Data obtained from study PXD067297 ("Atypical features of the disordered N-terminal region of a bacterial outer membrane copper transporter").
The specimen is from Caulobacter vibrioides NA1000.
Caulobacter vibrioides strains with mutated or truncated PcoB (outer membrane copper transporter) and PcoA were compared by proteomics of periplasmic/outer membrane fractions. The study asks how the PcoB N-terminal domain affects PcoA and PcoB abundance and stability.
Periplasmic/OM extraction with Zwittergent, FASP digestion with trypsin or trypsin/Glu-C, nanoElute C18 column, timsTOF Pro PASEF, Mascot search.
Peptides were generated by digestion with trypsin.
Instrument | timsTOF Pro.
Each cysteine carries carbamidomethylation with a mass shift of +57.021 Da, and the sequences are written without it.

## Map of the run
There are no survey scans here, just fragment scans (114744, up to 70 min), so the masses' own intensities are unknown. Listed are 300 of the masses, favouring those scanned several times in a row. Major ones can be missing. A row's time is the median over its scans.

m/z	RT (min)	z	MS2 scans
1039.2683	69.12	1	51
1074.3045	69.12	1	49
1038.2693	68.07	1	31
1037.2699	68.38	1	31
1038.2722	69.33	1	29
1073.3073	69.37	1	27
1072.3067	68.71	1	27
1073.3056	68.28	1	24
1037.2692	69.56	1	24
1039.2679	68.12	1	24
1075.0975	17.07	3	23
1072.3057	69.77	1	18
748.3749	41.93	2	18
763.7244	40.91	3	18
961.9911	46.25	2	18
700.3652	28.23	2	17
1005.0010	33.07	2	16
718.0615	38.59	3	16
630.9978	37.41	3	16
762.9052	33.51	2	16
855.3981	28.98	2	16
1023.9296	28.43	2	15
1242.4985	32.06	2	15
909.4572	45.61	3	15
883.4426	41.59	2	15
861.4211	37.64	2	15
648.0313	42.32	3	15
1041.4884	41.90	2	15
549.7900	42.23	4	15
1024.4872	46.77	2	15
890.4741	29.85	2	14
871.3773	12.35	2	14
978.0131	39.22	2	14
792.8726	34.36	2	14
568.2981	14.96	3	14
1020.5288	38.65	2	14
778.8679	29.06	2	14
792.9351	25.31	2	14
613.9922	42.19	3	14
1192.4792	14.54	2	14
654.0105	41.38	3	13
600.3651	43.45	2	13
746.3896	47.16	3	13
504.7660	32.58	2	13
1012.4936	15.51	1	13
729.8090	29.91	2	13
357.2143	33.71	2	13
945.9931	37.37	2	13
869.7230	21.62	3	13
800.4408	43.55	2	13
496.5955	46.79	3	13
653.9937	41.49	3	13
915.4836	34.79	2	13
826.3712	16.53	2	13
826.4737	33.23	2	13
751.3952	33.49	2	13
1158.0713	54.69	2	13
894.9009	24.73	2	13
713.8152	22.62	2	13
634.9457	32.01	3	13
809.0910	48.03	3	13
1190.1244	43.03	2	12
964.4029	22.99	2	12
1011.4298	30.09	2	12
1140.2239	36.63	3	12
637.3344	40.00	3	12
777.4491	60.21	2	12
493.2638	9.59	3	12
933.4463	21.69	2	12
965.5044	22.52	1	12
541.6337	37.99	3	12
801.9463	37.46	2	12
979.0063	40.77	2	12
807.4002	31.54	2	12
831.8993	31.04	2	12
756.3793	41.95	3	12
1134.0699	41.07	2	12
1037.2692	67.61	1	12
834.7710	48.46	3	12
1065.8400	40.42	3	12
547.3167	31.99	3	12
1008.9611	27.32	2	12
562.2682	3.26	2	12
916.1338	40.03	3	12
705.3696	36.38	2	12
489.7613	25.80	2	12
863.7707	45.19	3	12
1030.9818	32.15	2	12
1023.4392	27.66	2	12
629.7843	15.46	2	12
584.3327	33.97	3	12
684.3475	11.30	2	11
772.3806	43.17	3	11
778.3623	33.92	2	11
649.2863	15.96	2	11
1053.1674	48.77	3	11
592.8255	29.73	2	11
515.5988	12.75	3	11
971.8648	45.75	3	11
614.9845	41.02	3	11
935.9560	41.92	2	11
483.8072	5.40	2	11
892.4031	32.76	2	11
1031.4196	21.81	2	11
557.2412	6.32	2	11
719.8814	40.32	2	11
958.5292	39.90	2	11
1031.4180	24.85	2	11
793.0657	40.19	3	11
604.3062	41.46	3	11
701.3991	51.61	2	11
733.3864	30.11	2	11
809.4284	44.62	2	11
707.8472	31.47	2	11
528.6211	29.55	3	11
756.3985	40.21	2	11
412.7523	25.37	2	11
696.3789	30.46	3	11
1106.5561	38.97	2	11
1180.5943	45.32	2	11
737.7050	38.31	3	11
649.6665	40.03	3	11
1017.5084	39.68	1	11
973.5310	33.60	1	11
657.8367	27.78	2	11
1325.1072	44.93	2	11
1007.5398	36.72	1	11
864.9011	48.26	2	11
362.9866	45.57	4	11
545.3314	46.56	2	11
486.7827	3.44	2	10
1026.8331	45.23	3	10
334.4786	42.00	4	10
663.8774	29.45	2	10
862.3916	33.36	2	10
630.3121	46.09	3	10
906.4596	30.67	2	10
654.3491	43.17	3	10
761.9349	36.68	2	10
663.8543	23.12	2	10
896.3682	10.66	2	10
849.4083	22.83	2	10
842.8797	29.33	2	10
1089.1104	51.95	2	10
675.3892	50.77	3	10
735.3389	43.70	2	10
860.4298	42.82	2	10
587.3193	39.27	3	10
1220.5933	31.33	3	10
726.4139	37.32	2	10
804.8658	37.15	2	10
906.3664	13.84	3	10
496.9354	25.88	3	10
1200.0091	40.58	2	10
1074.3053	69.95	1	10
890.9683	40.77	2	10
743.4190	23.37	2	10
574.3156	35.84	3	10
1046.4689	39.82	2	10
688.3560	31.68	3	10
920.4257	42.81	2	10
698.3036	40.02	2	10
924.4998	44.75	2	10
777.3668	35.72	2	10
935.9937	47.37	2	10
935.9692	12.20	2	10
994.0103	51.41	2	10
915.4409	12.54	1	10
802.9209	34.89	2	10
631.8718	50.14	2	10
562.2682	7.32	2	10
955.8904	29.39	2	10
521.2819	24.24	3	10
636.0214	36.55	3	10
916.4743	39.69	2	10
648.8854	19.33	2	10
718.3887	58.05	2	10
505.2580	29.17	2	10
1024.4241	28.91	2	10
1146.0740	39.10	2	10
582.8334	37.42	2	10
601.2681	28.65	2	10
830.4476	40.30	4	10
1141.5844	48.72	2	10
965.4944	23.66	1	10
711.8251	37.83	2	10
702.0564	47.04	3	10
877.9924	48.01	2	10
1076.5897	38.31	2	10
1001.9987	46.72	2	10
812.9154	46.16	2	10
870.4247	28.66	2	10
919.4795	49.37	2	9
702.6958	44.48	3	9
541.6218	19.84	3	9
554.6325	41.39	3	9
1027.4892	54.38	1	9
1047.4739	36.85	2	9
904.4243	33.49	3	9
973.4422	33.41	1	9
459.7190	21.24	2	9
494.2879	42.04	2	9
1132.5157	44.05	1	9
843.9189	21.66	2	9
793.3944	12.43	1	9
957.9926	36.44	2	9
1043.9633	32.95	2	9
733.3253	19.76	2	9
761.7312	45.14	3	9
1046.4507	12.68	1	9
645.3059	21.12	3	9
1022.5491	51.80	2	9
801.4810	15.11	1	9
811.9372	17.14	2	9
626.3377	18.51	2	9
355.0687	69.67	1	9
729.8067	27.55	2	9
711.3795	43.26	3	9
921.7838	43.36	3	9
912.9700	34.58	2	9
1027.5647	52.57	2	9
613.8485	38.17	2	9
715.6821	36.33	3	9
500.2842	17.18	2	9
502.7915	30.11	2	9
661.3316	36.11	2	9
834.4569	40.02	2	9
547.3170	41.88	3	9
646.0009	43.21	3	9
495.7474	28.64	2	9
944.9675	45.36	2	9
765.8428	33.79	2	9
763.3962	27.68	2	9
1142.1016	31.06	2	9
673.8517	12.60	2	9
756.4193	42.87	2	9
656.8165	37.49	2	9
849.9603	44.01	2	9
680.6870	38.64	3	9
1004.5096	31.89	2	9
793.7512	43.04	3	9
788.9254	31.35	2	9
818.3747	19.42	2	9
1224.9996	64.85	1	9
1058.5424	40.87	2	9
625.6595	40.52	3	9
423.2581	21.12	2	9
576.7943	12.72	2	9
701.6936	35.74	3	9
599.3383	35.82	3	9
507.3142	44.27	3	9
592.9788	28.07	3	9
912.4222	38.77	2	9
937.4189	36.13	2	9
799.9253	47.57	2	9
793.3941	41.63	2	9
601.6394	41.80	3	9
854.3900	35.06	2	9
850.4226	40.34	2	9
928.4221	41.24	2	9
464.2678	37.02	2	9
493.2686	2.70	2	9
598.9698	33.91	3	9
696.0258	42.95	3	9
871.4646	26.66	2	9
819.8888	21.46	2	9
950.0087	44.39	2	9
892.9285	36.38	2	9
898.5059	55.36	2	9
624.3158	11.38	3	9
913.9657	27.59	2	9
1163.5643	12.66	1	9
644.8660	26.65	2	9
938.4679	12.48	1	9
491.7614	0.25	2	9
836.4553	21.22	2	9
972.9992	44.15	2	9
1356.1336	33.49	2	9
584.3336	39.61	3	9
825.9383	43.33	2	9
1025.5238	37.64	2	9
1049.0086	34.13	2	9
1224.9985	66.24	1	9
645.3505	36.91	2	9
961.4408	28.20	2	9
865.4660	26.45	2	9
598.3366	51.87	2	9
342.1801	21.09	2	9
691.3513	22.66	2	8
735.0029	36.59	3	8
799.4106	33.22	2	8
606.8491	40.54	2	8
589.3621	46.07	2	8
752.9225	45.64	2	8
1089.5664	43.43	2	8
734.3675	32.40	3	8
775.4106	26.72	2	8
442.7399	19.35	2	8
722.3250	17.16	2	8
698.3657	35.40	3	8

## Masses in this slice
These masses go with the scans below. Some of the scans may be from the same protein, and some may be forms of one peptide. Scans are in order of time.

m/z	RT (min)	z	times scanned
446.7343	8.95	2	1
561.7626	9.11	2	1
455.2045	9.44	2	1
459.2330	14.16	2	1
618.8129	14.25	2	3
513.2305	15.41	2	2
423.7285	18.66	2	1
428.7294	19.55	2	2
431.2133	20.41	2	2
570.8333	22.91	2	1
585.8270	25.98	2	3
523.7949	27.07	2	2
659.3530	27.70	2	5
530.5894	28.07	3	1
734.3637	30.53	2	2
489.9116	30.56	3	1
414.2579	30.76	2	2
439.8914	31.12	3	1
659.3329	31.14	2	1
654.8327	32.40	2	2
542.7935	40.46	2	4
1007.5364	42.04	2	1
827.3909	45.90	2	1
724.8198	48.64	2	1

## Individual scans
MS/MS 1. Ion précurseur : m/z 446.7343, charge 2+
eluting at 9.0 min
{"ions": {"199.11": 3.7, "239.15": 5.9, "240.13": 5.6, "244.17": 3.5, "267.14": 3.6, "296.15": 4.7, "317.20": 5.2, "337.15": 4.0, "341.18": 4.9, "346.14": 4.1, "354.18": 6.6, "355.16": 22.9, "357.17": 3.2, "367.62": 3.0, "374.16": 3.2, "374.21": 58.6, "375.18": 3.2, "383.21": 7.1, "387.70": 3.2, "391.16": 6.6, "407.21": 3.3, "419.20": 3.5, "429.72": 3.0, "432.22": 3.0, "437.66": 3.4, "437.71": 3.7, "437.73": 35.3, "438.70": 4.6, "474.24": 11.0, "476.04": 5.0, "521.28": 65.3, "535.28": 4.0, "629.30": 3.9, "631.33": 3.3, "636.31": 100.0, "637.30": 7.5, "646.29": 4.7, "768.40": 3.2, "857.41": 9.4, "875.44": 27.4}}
Matched peaks:
b2-H2O 239.15
b2-NH3 240.13
y3 317.20
b3-H2O 354.18
b3-NH3 355.16
y4 374.21
int DFGA 391.16
prec-H2O(2+) 437.73
y5 521.28
b6-H2O 629.30
y6 636.31
Candidate sequences:
1) QKDFGAAR [very strong, 99%]

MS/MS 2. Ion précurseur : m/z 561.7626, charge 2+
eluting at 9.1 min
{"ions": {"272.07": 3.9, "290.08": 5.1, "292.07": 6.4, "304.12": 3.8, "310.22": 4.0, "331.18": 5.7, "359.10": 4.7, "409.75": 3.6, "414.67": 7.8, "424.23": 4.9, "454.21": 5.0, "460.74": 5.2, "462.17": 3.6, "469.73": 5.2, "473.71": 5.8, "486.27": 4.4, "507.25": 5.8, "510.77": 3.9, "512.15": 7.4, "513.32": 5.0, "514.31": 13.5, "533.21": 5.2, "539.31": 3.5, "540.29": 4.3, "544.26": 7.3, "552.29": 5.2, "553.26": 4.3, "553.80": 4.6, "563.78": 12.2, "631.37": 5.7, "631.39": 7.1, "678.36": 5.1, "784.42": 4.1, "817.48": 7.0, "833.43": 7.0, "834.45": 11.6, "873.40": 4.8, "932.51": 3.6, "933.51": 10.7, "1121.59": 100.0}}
Matched peaks:
b2-H2O 272.07
b2 290.08
b3-H2O 359.10
y6 631.39
y8 833.43
Candidate sequences:
1) ECSDSALKGR [weak, 60%]

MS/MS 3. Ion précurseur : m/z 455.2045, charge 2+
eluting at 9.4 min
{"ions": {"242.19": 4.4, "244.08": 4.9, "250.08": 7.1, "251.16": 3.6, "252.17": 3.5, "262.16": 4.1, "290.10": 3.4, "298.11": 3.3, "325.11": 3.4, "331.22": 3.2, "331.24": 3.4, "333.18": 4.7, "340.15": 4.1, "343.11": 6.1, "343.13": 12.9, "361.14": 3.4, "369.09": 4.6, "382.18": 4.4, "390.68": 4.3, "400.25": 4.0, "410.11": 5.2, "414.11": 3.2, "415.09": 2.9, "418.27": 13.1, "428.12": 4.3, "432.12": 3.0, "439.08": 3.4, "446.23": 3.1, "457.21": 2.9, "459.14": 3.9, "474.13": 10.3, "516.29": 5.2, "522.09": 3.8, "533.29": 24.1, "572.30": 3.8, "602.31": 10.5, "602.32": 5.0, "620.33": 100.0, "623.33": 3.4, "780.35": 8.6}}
Matched peaks:
y2-H2O 242.19
int SDS 290.10
y3 331.24
int SDSA 361.14
y7-NH3(2+) 382.18
y7(2+) 390.68
y4-H2O 400.25
y4 418.27
b4-H2O 474.13
y5 533.29
y6-H2O 602.32
y6 620.33
y7 780.35
Candidate sequences:
1) ECSDSALK [very strong, 99%]

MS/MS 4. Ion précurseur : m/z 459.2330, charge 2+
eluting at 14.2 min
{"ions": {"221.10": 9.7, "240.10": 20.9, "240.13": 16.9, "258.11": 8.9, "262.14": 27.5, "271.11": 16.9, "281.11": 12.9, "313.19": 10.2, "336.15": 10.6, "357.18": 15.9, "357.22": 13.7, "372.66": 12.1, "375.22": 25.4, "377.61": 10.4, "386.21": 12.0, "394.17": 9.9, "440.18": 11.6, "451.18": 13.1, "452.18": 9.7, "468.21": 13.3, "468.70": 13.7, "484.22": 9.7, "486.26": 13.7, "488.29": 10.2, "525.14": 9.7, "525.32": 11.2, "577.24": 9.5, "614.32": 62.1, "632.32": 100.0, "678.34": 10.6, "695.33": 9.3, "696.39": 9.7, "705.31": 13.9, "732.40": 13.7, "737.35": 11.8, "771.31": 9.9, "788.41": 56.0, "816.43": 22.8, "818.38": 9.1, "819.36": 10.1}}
Matched peaks:
int EQ-H2O 240.10
int EQ 258.11
y2 262.14
int VEQ 357.18
y3 375.22
y4-NH3 486.26
y5-H2O 614.32
y5 632.32
y7 788.41
Candidate sequences:
1) EGVEQIDK [very strong, 98%]

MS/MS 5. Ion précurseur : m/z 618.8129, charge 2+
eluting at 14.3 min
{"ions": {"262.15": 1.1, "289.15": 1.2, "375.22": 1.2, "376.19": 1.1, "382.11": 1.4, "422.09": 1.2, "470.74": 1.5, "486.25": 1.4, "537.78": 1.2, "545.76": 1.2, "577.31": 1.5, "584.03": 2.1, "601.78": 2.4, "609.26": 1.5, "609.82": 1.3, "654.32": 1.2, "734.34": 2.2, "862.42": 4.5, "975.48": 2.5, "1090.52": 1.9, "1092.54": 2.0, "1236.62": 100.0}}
Matched peaks:
y3 375.22
y4-NH3 486.25
b9(2+) 545.76
prec-H2O(2+) 609.82
b6 734.34
b7 862.42
b8 975.48
b9 1090.52
prec 1236.62
Candidate sequences:
1) YREGVEQIDK [strong, 90%]

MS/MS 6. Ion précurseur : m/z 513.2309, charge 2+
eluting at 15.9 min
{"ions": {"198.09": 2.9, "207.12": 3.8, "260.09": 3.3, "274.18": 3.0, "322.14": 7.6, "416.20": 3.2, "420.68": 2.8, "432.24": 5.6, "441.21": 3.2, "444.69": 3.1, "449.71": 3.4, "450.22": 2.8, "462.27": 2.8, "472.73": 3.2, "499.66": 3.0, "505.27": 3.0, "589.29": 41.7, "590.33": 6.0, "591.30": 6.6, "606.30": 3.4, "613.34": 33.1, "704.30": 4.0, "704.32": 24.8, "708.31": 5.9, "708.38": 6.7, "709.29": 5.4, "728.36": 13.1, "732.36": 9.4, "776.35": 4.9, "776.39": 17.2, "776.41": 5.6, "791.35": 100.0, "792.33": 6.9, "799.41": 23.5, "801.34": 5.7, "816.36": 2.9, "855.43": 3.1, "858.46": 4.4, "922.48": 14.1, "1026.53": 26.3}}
Matched peaks:
a2 207.12
int SDG 260.09
b3 322.14
y5 589.29
b7-H2O 704.30
y6 704.32
y7 791.35
Candidate sequences:
1) SFSDGEVER [strong, 90%]

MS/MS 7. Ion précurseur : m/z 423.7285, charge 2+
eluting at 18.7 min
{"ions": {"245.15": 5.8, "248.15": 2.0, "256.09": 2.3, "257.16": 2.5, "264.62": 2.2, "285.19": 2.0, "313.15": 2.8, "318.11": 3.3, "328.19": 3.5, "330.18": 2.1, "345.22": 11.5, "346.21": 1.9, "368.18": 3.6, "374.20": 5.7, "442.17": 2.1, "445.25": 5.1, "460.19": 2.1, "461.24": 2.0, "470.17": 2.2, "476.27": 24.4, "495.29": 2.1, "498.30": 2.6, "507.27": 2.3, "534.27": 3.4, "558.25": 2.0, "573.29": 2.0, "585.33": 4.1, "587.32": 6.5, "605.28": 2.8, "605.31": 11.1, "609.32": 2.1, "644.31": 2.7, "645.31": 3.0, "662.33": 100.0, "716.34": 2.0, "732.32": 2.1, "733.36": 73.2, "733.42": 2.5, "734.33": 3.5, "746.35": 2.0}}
Matched peaks:
int GEM 318.11
y3 345.22
y4 476.27
y5 605.31
y6-NH3 645.31
y6 662.33
y7-NH3 716.34
y7 733.36
Candidate sequences:
1) LAGEMAVR [very strong, 99%]

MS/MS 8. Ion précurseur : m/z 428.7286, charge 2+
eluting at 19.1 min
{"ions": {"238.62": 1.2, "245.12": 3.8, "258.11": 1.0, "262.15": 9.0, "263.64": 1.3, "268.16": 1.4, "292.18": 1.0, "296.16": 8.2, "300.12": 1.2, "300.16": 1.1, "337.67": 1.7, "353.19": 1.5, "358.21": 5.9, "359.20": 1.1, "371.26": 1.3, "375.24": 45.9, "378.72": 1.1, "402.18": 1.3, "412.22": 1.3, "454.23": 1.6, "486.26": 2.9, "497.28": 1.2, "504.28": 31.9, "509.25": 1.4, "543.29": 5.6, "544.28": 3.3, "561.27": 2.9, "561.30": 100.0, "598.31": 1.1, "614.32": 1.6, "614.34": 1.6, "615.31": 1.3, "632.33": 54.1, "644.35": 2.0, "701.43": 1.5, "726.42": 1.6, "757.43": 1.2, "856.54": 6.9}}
Matched peaks:
b3 296.16
b4 353.19
y3-NH3 358.21
y3 375.24
y4-H2O 486.26
y4 504.28
y5-H2O 543.29
y5 561.30
Candidate sequences:
1) TPPGESLR [strong, 90%]

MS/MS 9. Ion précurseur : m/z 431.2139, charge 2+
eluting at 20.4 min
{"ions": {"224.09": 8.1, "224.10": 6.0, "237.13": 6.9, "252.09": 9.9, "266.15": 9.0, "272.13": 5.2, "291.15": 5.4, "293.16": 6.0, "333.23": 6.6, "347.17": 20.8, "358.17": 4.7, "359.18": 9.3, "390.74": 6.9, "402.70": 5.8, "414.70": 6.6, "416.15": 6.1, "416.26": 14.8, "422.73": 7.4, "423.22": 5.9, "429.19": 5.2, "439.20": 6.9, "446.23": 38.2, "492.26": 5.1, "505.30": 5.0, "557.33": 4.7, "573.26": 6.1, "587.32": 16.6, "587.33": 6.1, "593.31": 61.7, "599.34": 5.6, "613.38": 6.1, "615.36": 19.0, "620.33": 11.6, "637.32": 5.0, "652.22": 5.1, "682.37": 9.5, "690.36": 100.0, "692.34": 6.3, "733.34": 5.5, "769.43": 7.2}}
Matched peaks:
b3-NH3 252.09
y3 347.17
y7(2+) 402.70
y4 446.23
y5 593.31
y6 690.36
Candidate sequences:
1) GNPFVGDR [very strong, 99%]

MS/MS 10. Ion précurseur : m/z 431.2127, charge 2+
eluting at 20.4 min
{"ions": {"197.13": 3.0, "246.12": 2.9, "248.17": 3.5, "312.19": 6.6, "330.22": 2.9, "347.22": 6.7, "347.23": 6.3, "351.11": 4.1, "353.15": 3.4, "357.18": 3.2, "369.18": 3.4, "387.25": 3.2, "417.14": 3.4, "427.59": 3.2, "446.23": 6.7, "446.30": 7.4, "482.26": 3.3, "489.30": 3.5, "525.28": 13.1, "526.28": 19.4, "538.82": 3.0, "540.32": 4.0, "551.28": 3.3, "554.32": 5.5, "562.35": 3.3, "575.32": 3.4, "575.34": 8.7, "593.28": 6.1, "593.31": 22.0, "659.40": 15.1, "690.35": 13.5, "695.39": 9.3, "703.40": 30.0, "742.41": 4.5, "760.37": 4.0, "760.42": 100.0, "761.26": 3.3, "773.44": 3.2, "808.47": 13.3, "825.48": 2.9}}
The same precursor as scan 9 and at about the same time. Recurring here: that scan's y4, y5 and y6.
Matched peaks:
y4 446.23
y5 593.31
y6 690.35
Candidate sequences:
1) GNPFVGDR [strong, 90%]

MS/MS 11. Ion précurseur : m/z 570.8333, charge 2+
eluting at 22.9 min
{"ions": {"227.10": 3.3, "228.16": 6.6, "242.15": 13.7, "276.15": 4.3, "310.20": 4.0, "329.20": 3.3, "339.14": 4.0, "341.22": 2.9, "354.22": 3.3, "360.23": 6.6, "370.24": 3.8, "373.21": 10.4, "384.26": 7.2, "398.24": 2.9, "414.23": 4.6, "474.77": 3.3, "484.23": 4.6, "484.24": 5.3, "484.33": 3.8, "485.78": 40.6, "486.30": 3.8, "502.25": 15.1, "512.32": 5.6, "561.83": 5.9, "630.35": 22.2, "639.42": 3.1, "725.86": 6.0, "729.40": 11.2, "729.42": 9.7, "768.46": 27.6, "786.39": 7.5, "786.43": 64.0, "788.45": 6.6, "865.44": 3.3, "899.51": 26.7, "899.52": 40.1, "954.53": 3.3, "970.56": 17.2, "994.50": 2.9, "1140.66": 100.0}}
Matched peaks:
b3 242.15
y2 276.15
y3 373.21
y4-H2O 484.24
y9(2+) 485.78
y4 502.25
prec-H2O(2+) 561.83
y5 630.35
b7 639.42
y6 729.42
b8 768.46
y7 786.43
y8 899.52
y9 970.56
prec 1140.66
Candidate sequences:
1) GLALGVKEPEK [very strong, 99%]

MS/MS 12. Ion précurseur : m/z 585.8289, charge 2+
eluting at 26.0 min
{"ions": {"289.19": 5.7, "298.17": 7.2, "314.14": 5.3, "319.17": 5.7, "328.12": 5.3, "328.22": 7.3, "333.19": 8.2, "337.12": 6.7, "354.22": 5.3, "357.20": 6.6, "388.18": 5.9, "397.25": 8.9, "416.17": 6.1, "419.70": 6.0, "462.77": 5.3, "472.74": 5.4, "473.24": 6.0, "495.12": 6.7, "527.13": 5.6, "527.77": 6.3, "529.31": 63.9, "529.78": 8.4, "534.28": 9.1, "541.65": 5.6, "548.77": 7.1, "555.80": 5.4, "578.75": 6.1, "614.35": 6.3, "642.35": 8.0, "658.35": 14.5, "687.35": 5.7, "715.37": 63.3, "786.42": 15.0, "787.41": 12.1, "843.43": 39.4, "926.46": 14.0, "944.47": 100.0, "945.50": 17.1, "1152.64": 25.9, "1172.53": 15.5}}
Matched peaks:
int PLS 298.17
y3 319.17
b3 328.22
y10(2+) 472.74
y10(2+) M+1 473.24
y5 529.31
a7 614.35
b7 642.35
y6 658.35
y7 715.37
y8 786.42
y9 843.43
y10-H2O 926.46
y10 944.47
Candidate sequences:
1) LITGAGEPLSGR [very strong, 99%]

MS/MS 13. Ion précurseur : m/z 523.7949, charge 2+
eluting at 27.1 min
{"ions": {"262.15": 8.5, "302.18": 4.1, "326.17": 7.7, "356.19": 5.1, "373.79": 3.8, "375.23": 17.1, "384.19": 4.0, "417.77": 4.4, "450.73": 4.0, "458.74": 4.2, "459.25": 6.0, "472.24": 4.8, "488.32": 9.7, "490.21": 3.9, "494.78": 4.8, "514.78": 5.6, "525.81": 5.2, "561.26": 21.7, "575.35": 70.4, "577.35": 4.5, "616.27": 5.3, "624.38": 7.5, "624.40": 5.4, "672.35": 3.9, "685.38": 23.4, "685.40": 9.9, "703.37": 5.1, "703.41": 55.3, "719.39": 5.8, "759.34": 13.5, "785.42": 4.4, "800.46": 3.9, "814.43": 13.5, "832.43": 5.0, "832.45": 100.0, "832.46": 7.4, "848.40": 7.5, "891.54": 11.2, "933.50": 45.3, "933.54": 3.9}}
Matched peaks:
y2 262.15
b3-H2O 326.17
y3 375.23
y8-NH3(2+) 458.74
b4 472.24
y4 488.32
prec-H2O(2+) 514.78
y5 575.35
b6 672.35
y6-H2O 685.40
y6 703.41
y7-H2O 814.43
y7 832.46
y8 933.50
Candidate sequences:
1) LTEQSLLSR [very strong, 99%]

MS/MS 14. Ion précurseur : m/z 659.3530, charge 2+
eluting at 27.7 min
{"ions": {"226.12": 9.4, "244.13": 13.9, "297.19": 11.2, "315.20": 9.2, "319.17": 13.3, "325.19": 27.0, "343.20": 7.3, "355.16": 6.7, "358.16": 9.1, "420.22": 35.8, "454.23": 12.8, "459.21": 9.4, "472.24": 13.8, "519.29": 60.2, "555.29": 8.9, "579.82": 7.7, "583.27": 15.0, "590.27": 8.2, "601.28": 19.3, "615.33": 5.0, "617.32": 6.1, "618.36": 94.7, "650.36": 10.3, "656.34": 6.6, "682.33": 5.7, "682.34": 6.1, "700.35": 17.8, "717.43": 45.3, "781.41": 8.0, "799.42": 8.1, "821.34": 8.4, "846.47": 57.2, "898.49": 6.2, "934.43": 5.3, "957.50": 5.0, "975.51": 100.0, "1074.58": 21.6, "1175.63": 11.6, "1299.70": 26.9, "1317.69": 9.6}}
Matched peaks: -
Candidate sequences: unknown

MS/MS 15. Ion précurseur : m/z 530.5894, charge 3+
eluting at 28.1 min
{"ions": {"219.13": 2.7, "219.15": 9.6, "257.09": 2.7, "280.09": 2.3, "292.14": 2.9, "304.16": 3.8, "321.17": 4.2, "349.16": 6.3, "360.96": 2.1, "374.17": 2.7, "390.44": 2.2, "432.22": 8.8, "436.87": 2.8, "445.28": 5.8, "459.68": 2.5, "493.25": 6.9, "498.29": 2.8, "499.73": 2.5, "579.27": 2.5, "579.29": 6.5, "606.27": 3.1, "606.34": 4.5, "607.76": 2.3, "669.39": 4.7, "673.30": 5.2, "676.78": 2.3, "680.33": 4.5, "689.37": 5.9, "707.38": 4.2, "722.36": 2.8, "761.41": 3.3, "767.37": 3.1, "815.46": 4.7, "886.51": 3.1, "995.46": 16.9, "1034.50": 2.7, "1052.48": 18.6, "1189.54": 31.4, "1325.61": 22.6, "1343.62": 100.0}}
Matched peaks:
a2 219.15
y2 304.16
int PGHG 349.16
y4 432.22
y5 579.29
y6 680.33
y7 767.37
y9 995.46
y10 1052.48
y11 1189.54
y13-H2O 1325.61
y13 1343.62
Candidate sequences:
1) FVPGHGPMSTFGAER [very strong, 99%]

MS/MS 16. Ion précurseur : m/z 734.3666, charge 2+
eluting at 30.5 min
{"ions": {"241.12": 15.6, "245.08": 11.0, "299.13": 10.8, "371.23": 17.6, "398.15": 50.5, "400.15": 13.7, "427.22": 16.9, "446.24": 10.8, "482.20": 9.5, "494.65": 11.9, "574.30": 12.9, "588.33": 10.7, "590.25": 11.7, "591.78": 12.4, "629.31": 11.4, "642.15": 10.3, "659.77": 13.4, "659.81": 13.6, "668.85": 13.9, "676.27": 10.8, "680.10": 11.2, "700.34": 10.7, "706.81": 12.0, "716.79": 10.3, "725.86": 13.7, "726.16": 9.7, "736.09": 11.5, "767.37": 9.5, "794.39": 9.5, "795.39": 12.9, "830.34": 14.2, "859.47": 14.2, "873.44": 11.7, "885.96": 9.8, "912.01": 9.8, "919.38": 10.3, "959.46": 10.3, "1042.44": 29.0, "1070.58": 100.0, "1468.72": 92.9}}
Matched peaks:
b3 398.15
y12(2+) 668.85
prec-NH3(2+) 725.86
b7 794.39
y10 1070.58
Candidate sequences:
1) MHEPISVGELAER [strong, 90%]

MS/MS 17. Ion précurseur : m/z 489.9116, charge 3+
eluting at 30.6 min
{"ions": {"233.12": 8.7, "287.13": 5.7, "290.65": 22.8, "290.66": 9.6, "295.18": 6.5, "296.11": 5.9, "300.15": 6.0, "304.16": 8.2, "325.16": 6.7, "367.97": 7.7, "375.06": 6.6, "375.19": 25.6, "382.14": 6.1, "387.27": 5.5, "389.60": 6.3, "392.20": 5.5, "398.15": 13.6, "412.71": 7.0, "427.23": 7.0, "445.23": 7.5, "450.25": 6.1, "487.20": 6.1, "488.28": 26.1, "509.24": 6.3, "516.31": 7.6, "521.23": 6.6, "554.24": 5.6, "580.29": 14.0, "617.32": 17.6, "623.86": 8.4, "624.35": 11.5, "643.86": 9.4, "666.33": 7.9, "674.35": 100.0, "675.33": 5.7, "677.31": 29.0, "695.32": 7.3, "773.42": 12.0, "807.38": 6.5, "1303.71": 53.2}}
Matched peaks:
y2-NH3 287.13
int GEL 300.15
y2 304.16
b3 398.15
y4 488.28
y5 617.32
y6 674.35
b6-H2O 677.31
b6 695.32
y7 773.42
Candidate sequences:
1) MHEPISVGELAER [very strong, 99%]

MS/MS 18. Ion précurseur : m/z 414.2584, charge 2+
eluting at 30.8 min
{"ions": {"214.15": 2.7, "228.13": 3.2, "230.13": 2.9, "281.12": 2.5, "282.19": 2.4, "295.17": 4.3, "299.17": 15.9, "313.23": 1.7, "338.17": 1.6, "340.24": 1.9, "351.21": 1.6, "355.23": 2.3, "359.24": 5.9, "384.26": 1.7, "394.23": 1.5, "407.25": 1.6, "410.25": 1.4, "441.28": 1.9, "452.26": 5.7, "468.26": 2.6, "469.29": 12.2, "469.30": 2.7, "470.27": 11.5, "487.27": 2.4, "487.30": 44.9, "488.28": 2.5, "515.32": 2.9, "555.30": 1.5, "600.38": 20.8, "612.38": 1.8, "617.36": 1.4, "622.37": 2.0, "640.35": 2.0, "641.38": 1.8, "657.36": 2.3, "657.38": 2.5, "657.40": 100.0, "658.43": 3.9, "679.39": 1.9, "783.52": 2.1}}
Matched peaks:
b3 228.13
int GLQ 299.17
int LQI 355.23
y4-H2O 469.29
y4-NH3 470.27
y4 487.30
y5 600.38
y6 657.40
Candidate sequences:
1) GLGLQIAR [very strong, 98%]

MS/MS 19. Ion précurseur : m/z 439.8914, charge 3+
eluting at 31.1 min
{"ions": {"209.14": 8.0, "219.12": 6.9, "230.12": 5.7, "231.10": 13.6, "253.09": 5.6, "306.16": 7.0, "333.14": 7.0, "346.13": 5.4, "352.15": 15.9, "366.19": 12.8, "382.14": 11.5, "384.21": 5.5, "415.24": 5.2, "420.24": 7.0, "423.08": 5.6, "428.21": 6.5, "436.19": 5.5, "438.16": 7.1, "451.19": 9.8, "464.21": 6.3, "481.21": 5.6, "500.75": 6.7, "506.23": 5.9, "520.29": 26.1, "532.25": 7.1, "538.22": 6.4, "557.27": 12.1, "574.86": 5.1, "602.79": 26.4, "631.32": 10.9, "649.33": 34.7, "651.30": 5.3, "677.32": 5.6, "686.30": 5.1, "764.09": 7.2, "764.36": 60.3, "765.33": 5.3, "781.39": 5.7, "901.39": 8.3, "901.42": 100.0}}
Matched peaks:
y2 306.16
int HDE 382.14
int VHDE 481.21
y8(2+) 500.75
y4 520.29
y10(2+) 602.79
y5-H2O 631.32
y5 649.33
y6 764.36
y7 901.42
Candidate sequences:
1) LGFVHDETIMR [very strong, 99%]

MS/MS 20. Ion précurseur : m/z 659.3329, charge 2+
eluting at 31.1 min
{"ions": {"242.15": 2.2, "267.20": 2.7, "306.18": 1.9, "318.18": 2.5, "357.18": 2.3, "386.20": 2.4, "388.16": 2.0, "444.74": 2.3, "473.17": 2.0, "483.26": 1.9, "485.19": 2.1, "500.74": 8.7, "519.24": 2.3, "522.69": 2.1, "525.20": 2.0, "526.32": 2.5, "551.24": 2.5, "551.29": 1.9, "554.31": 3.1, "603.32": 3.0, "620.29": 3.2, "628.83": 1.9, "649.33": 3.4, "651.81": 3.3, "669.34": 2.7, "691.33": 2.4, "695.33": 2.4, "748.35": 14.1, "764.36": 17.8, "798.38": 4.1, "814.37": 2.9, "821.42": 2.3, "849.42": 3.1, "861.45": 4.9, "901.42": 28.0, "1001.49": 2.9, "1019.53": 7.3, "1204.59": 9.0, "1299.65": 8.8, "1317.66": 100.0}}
Same neutral mass as scan 19, in a different charge state and at about the same time. Recurring here: scan 19's y5, y6, y7 and y8(2+).
Matched peaks:
b3 318.18
y8(2+) 500.74
a5 526.32
b5 554.31
y5 649.33
b6 669.34
y6 764.36
b7 798.38
y7 901.42
y10 1204.59
prec 1317.66
Candidate sequences:
1) LGFVHDETIMR [very strong, 99%]

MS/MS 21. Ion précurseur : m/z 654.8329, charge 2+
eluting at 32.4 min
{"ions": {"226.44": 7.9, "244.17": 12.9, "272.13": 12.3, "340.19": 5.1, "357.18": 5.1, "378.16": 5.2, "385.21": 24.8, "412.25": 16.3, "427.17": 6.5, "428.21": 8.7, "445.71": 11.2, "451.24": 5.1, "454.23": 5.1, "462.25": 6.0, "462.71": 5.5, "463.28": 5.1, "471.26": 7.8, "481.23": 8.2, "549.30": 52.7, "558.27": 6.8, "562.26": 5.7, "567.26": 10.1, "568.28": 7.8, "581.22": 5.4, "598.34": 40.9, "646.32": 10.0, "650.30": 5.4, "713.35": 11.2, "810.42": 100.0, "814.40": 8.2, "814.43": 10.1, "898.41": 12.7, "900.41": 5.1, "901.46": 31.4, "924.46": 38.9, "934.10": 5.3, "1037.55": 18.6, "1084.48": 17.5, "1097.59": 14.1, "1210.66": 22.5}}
Matched peaks:
y2 244.17
b3 272.13
int ELN 357.18
b4 385.21
y4 412.25
int AELN 428.21
int ELNP 454.23
int PDWPA 567.26
y5 598.34
prec-NH3(2+) 646.32
y7 810.42
y8 924.46
y9 1037.55
Candidate sequences:
1) AAELNPDWPAPK [very strong, 99%]

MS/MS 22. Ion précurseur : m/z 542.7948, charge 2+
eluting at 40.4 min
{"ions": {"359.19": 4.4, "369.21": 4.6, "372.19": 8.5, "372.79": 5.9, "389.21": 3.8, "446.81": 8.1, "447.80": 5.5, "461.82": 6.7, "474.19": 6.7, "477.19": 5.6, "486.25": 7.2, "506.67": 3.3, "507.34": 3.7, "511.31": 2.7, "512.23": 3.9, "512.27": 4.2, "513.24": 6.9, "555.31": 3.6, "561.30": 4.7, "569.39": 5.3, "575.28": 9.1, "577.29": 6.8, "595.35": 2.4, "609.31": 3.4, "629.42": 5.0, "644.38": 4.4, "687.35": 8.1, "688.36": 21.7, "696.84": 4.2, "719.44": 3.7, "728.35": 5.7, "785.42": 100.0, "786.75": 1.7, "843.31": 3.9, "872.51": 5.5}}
Matched peaks:
y3-NH3 372.19
y3 389.21
y8(2+) 486.25
y5 575.28
y6 688.36
y7 785.42
Candidate sequences:
1) LWPLGEDVR [very strong, 99%]

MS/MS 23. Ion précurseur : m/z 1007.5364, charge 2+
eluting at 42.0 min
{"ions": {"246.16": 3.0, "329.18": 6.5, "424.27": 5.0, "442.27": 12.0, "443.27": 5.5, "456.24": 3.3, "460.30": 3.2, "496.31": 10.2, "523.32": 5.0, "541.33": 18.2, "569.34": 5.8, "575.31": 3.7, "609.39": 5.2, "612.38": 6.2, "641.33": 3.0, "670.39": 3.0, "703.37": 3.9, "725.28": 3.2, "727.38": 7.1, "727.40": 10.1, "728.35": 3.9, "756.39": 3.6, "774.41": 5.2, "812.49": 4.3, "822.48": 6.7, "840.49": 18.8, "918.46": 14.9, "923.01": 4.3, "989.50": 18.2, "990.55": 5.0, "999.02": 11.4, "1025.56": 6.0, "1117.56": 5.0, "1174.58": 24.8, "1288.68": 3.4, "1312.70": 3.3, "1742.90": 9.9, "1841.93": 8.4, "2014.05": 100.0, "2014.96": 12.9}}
Matched peaks:
y2 246.16
b4 329.18
b5 442.27
y4-NH3 443.27
b6-H2O 523.32
b6 541.33
y5 575.31
b7 612.38
y6 703.37
b8 727.40
y15-H2O(2+) 728.35
y7-H2O 756.39
y7 774.41
a9 812.49
b9-H2O 822.48
b9 840.49
y9 918.46
y10 989.50
prec-NH3(2+) 999.02
b11 1025.56
y11 1117.56
y12 1174.58
y18 1742.90
prec 2014.05
Candidate sequences:
1) TAVGLVADLGQAGSAQDLTAR [very strong, 99%]

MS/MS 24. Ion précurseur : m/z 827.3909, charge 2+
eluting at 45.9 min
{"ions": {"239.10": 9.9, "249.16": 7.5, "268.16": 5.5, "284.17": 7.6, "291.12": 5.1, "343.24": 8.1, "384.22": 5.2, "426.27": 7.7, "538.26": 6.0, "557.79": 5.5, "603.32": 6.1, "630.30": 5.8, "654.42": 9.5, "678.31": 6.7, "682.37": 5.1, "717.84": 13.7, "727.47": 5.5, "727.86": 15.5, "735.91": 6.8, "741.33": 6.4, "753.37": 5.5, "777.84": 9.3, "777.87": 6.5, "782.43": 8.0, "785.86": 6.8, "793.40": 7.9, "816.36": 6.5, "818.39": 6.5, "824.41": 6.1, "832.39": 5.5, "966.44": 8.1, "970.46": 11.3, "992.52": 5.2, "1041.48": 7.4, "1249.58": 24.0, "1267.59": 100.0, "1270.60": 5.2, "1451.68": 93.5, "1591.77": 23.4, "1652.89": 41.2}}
Matched peaks:
y4 538.26
y13-NH3(2+) 717.84
prec-H2O(2+) 818.39
y8 970.46
y11-H2O 1249.58
y11 1267.59
y13 1451.68
Candidate sequences:
1) TTPSPEAFADVFESR [strong, 90%]

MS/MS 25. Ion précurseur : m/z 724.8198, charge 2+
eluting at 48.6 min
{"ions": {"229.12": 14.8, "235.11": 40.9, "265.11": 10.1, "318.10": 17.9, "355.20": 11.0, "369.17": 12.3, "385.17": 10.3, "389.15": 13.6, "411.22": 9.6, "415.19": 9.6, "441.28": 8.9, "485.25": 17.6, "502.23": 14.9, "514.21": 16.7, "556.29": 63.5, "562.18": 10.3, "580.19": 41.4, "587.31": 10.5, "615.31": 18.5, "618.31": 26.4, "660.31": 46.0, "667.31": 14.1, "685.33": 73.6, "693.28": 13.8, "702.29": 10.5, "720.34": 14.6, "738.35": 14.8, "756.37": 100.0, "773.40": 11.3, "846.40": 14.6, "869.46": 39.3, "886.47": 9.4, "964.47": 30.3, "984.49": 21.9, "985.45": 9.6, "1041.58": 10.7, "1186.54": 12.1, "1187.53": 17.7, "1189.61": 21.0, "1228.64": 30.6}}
Matched peaks:
a2 235.11
int SDD 318.10
int DDLA 415.19
y3 485.25
y4 556.29
b5-H2O 562.18
b5 580.19
y11(2+) 667.31
y5 685.33
b6 693.28
y6-H2O 738.35
y6 756.37
y7 869.46
y8 984.49
y10 1186.54
y10 M+1 1187.53
Candidate sequences:
1) DFSDDLAEAFYR [very strong, 99%]

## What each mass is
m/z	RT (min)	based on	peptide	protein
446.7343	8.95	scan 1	QKDFGAAR	PilF-related tetratricopeptide repeat protein (A0A0H3C9T5)
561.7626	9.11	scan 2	ECSDSALKGR (uncertain)	PilF-related tetratricopeptide repeat protein (A0A0H3C9T5), if the peptide is right
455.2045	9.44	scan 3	ECSDSALK	PilF-related tetratricopeptide repeat protein (A0A0H3C9T5)
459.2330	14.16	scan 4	EGVEQIDK	PilF-related tetratricopeptide repeat protein (A0A0H3C9T5)
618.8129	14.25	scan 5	YREGVEQIDK	PilF-related tetratricopeptide repeat protein (A0A0H3C9T5)
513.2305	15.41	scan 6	SFSDGEVER	moeB
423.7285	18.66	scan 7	LAGEMAVR	dTDP-4-dehydrorhamnose reductase (A0A0H3C6R2)
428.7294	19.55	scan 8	TPPGESLR	histidine kinase (Q9AAH1)
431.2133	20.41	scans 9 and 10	GNPFVGDR	Zn-dependent hydrolase, glyoxalase II family (A0A0H3C7G9)
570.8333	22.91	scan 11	GLALGVKEPEK	PilF-related tetratricopeptide repeat protein (A0A0H3C9T5)
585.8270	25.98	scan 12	LITGAGEPLSGR	moeB
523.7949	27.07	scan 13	LTEQSLLSR	MarR-family HTH transcriptional regulator / N-acyltransferase (A0A0H3J4B5)
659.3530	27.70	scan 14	no label	-
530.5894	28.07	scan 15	FVPGHGPMSTFGAER	Zn-dependent hydrolase, glyoxalase II family (A0A0H3C7G9)
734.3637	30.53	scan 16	MHEPISVGELAER	MarR-family HTH transcriptional regulator / N-acyltransferase (A0A0H3J4B5)
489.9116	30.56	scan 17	MHEPISVGELAER	MarR-family HTH transcriptional regulator / N-acyltransferase (A0A0H3J4B5)
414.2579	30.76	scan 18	GLGLQIAR	D-xylose 1-dehydrogenase (A0A0H3C943)
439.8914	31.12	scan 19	LGFVHDETIMR	MarR-family HTH transcriptional regulator / N-acyltransferase (A0A0H3J4B5)
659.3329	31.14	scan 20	LGFVHDETIMR	MarR-family HTH transcriptional regulator / N-acyltransferase (A0A0H3J4B5)
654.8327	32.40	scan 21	AAELNPDWPAPK	PilF-related tetratricopeptide repeat protein (A0A0H3C9T5)
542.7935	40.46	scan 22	LWPLGEDVR	Zn-dependent hydrolase, glyoxalase II family (A0A0H3C7G9)
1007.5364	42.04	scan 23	TAVGLVADLGQAGSAQDLTAR	D-xylose 1-dehydrogenase (A0A0H3C943)
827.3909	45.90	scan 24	TTPSPEAFADVFESR	histidine kinase (Q9AAH1)
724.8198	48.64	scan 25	DFSDDLAEAFYR	MarR-family HTH transcriptional regulator / N-acyltransferase (A0A0H3J4B5)

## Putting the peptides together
- Scans 1, 3, 4, 5, 11 and 21: 6 peptides of PilF-related tetratricopeptide repeat protein (CCNA_02111, A0A0H3C9T5). These scans cover residues 34-41, 80-87, 117-137 and 162-173 of its 184 residues. Scan 2 may belong here too.
- Scans 6 and 12: 2 peptides of Molybdopterin-synthase adenylyltransferase (moeB, A0A0H3CDC0). These scans cover residues 2-10 and 207-218 of its 245 residues.
- Scans 8 and 24: 2 peptides of histidine kinase (CC_0629, Q9AAH1). These scans cover residues 2-9 and 265-279 of its 438 residues.
- Scans 9, 10, 15 and 22: 3 peptides of Zn-dependent hydrolase, glyoxalase II family (CCNA_01241, A0A0H3C7G9). These scans cover residues 185-208 and 210-217 of its 238 residues.
- Scans 13, 16, 17, 19, 20 and 25: 4 peptides of MarR-family HTH transcriptional regulator / N-acyltransferase (CCNA_03989, A0A0H3J4B5). These scans cover residues 53-65, 147-155, 168-179 and 291-301 of its 319 residues.
- Scans 18 and 23: 2 peptides of D-xylose 1-dehydrogenase (CCNA_01345, A0A0H3C943). These scans cover residues 24-31 and 63-83 of its 260 residues.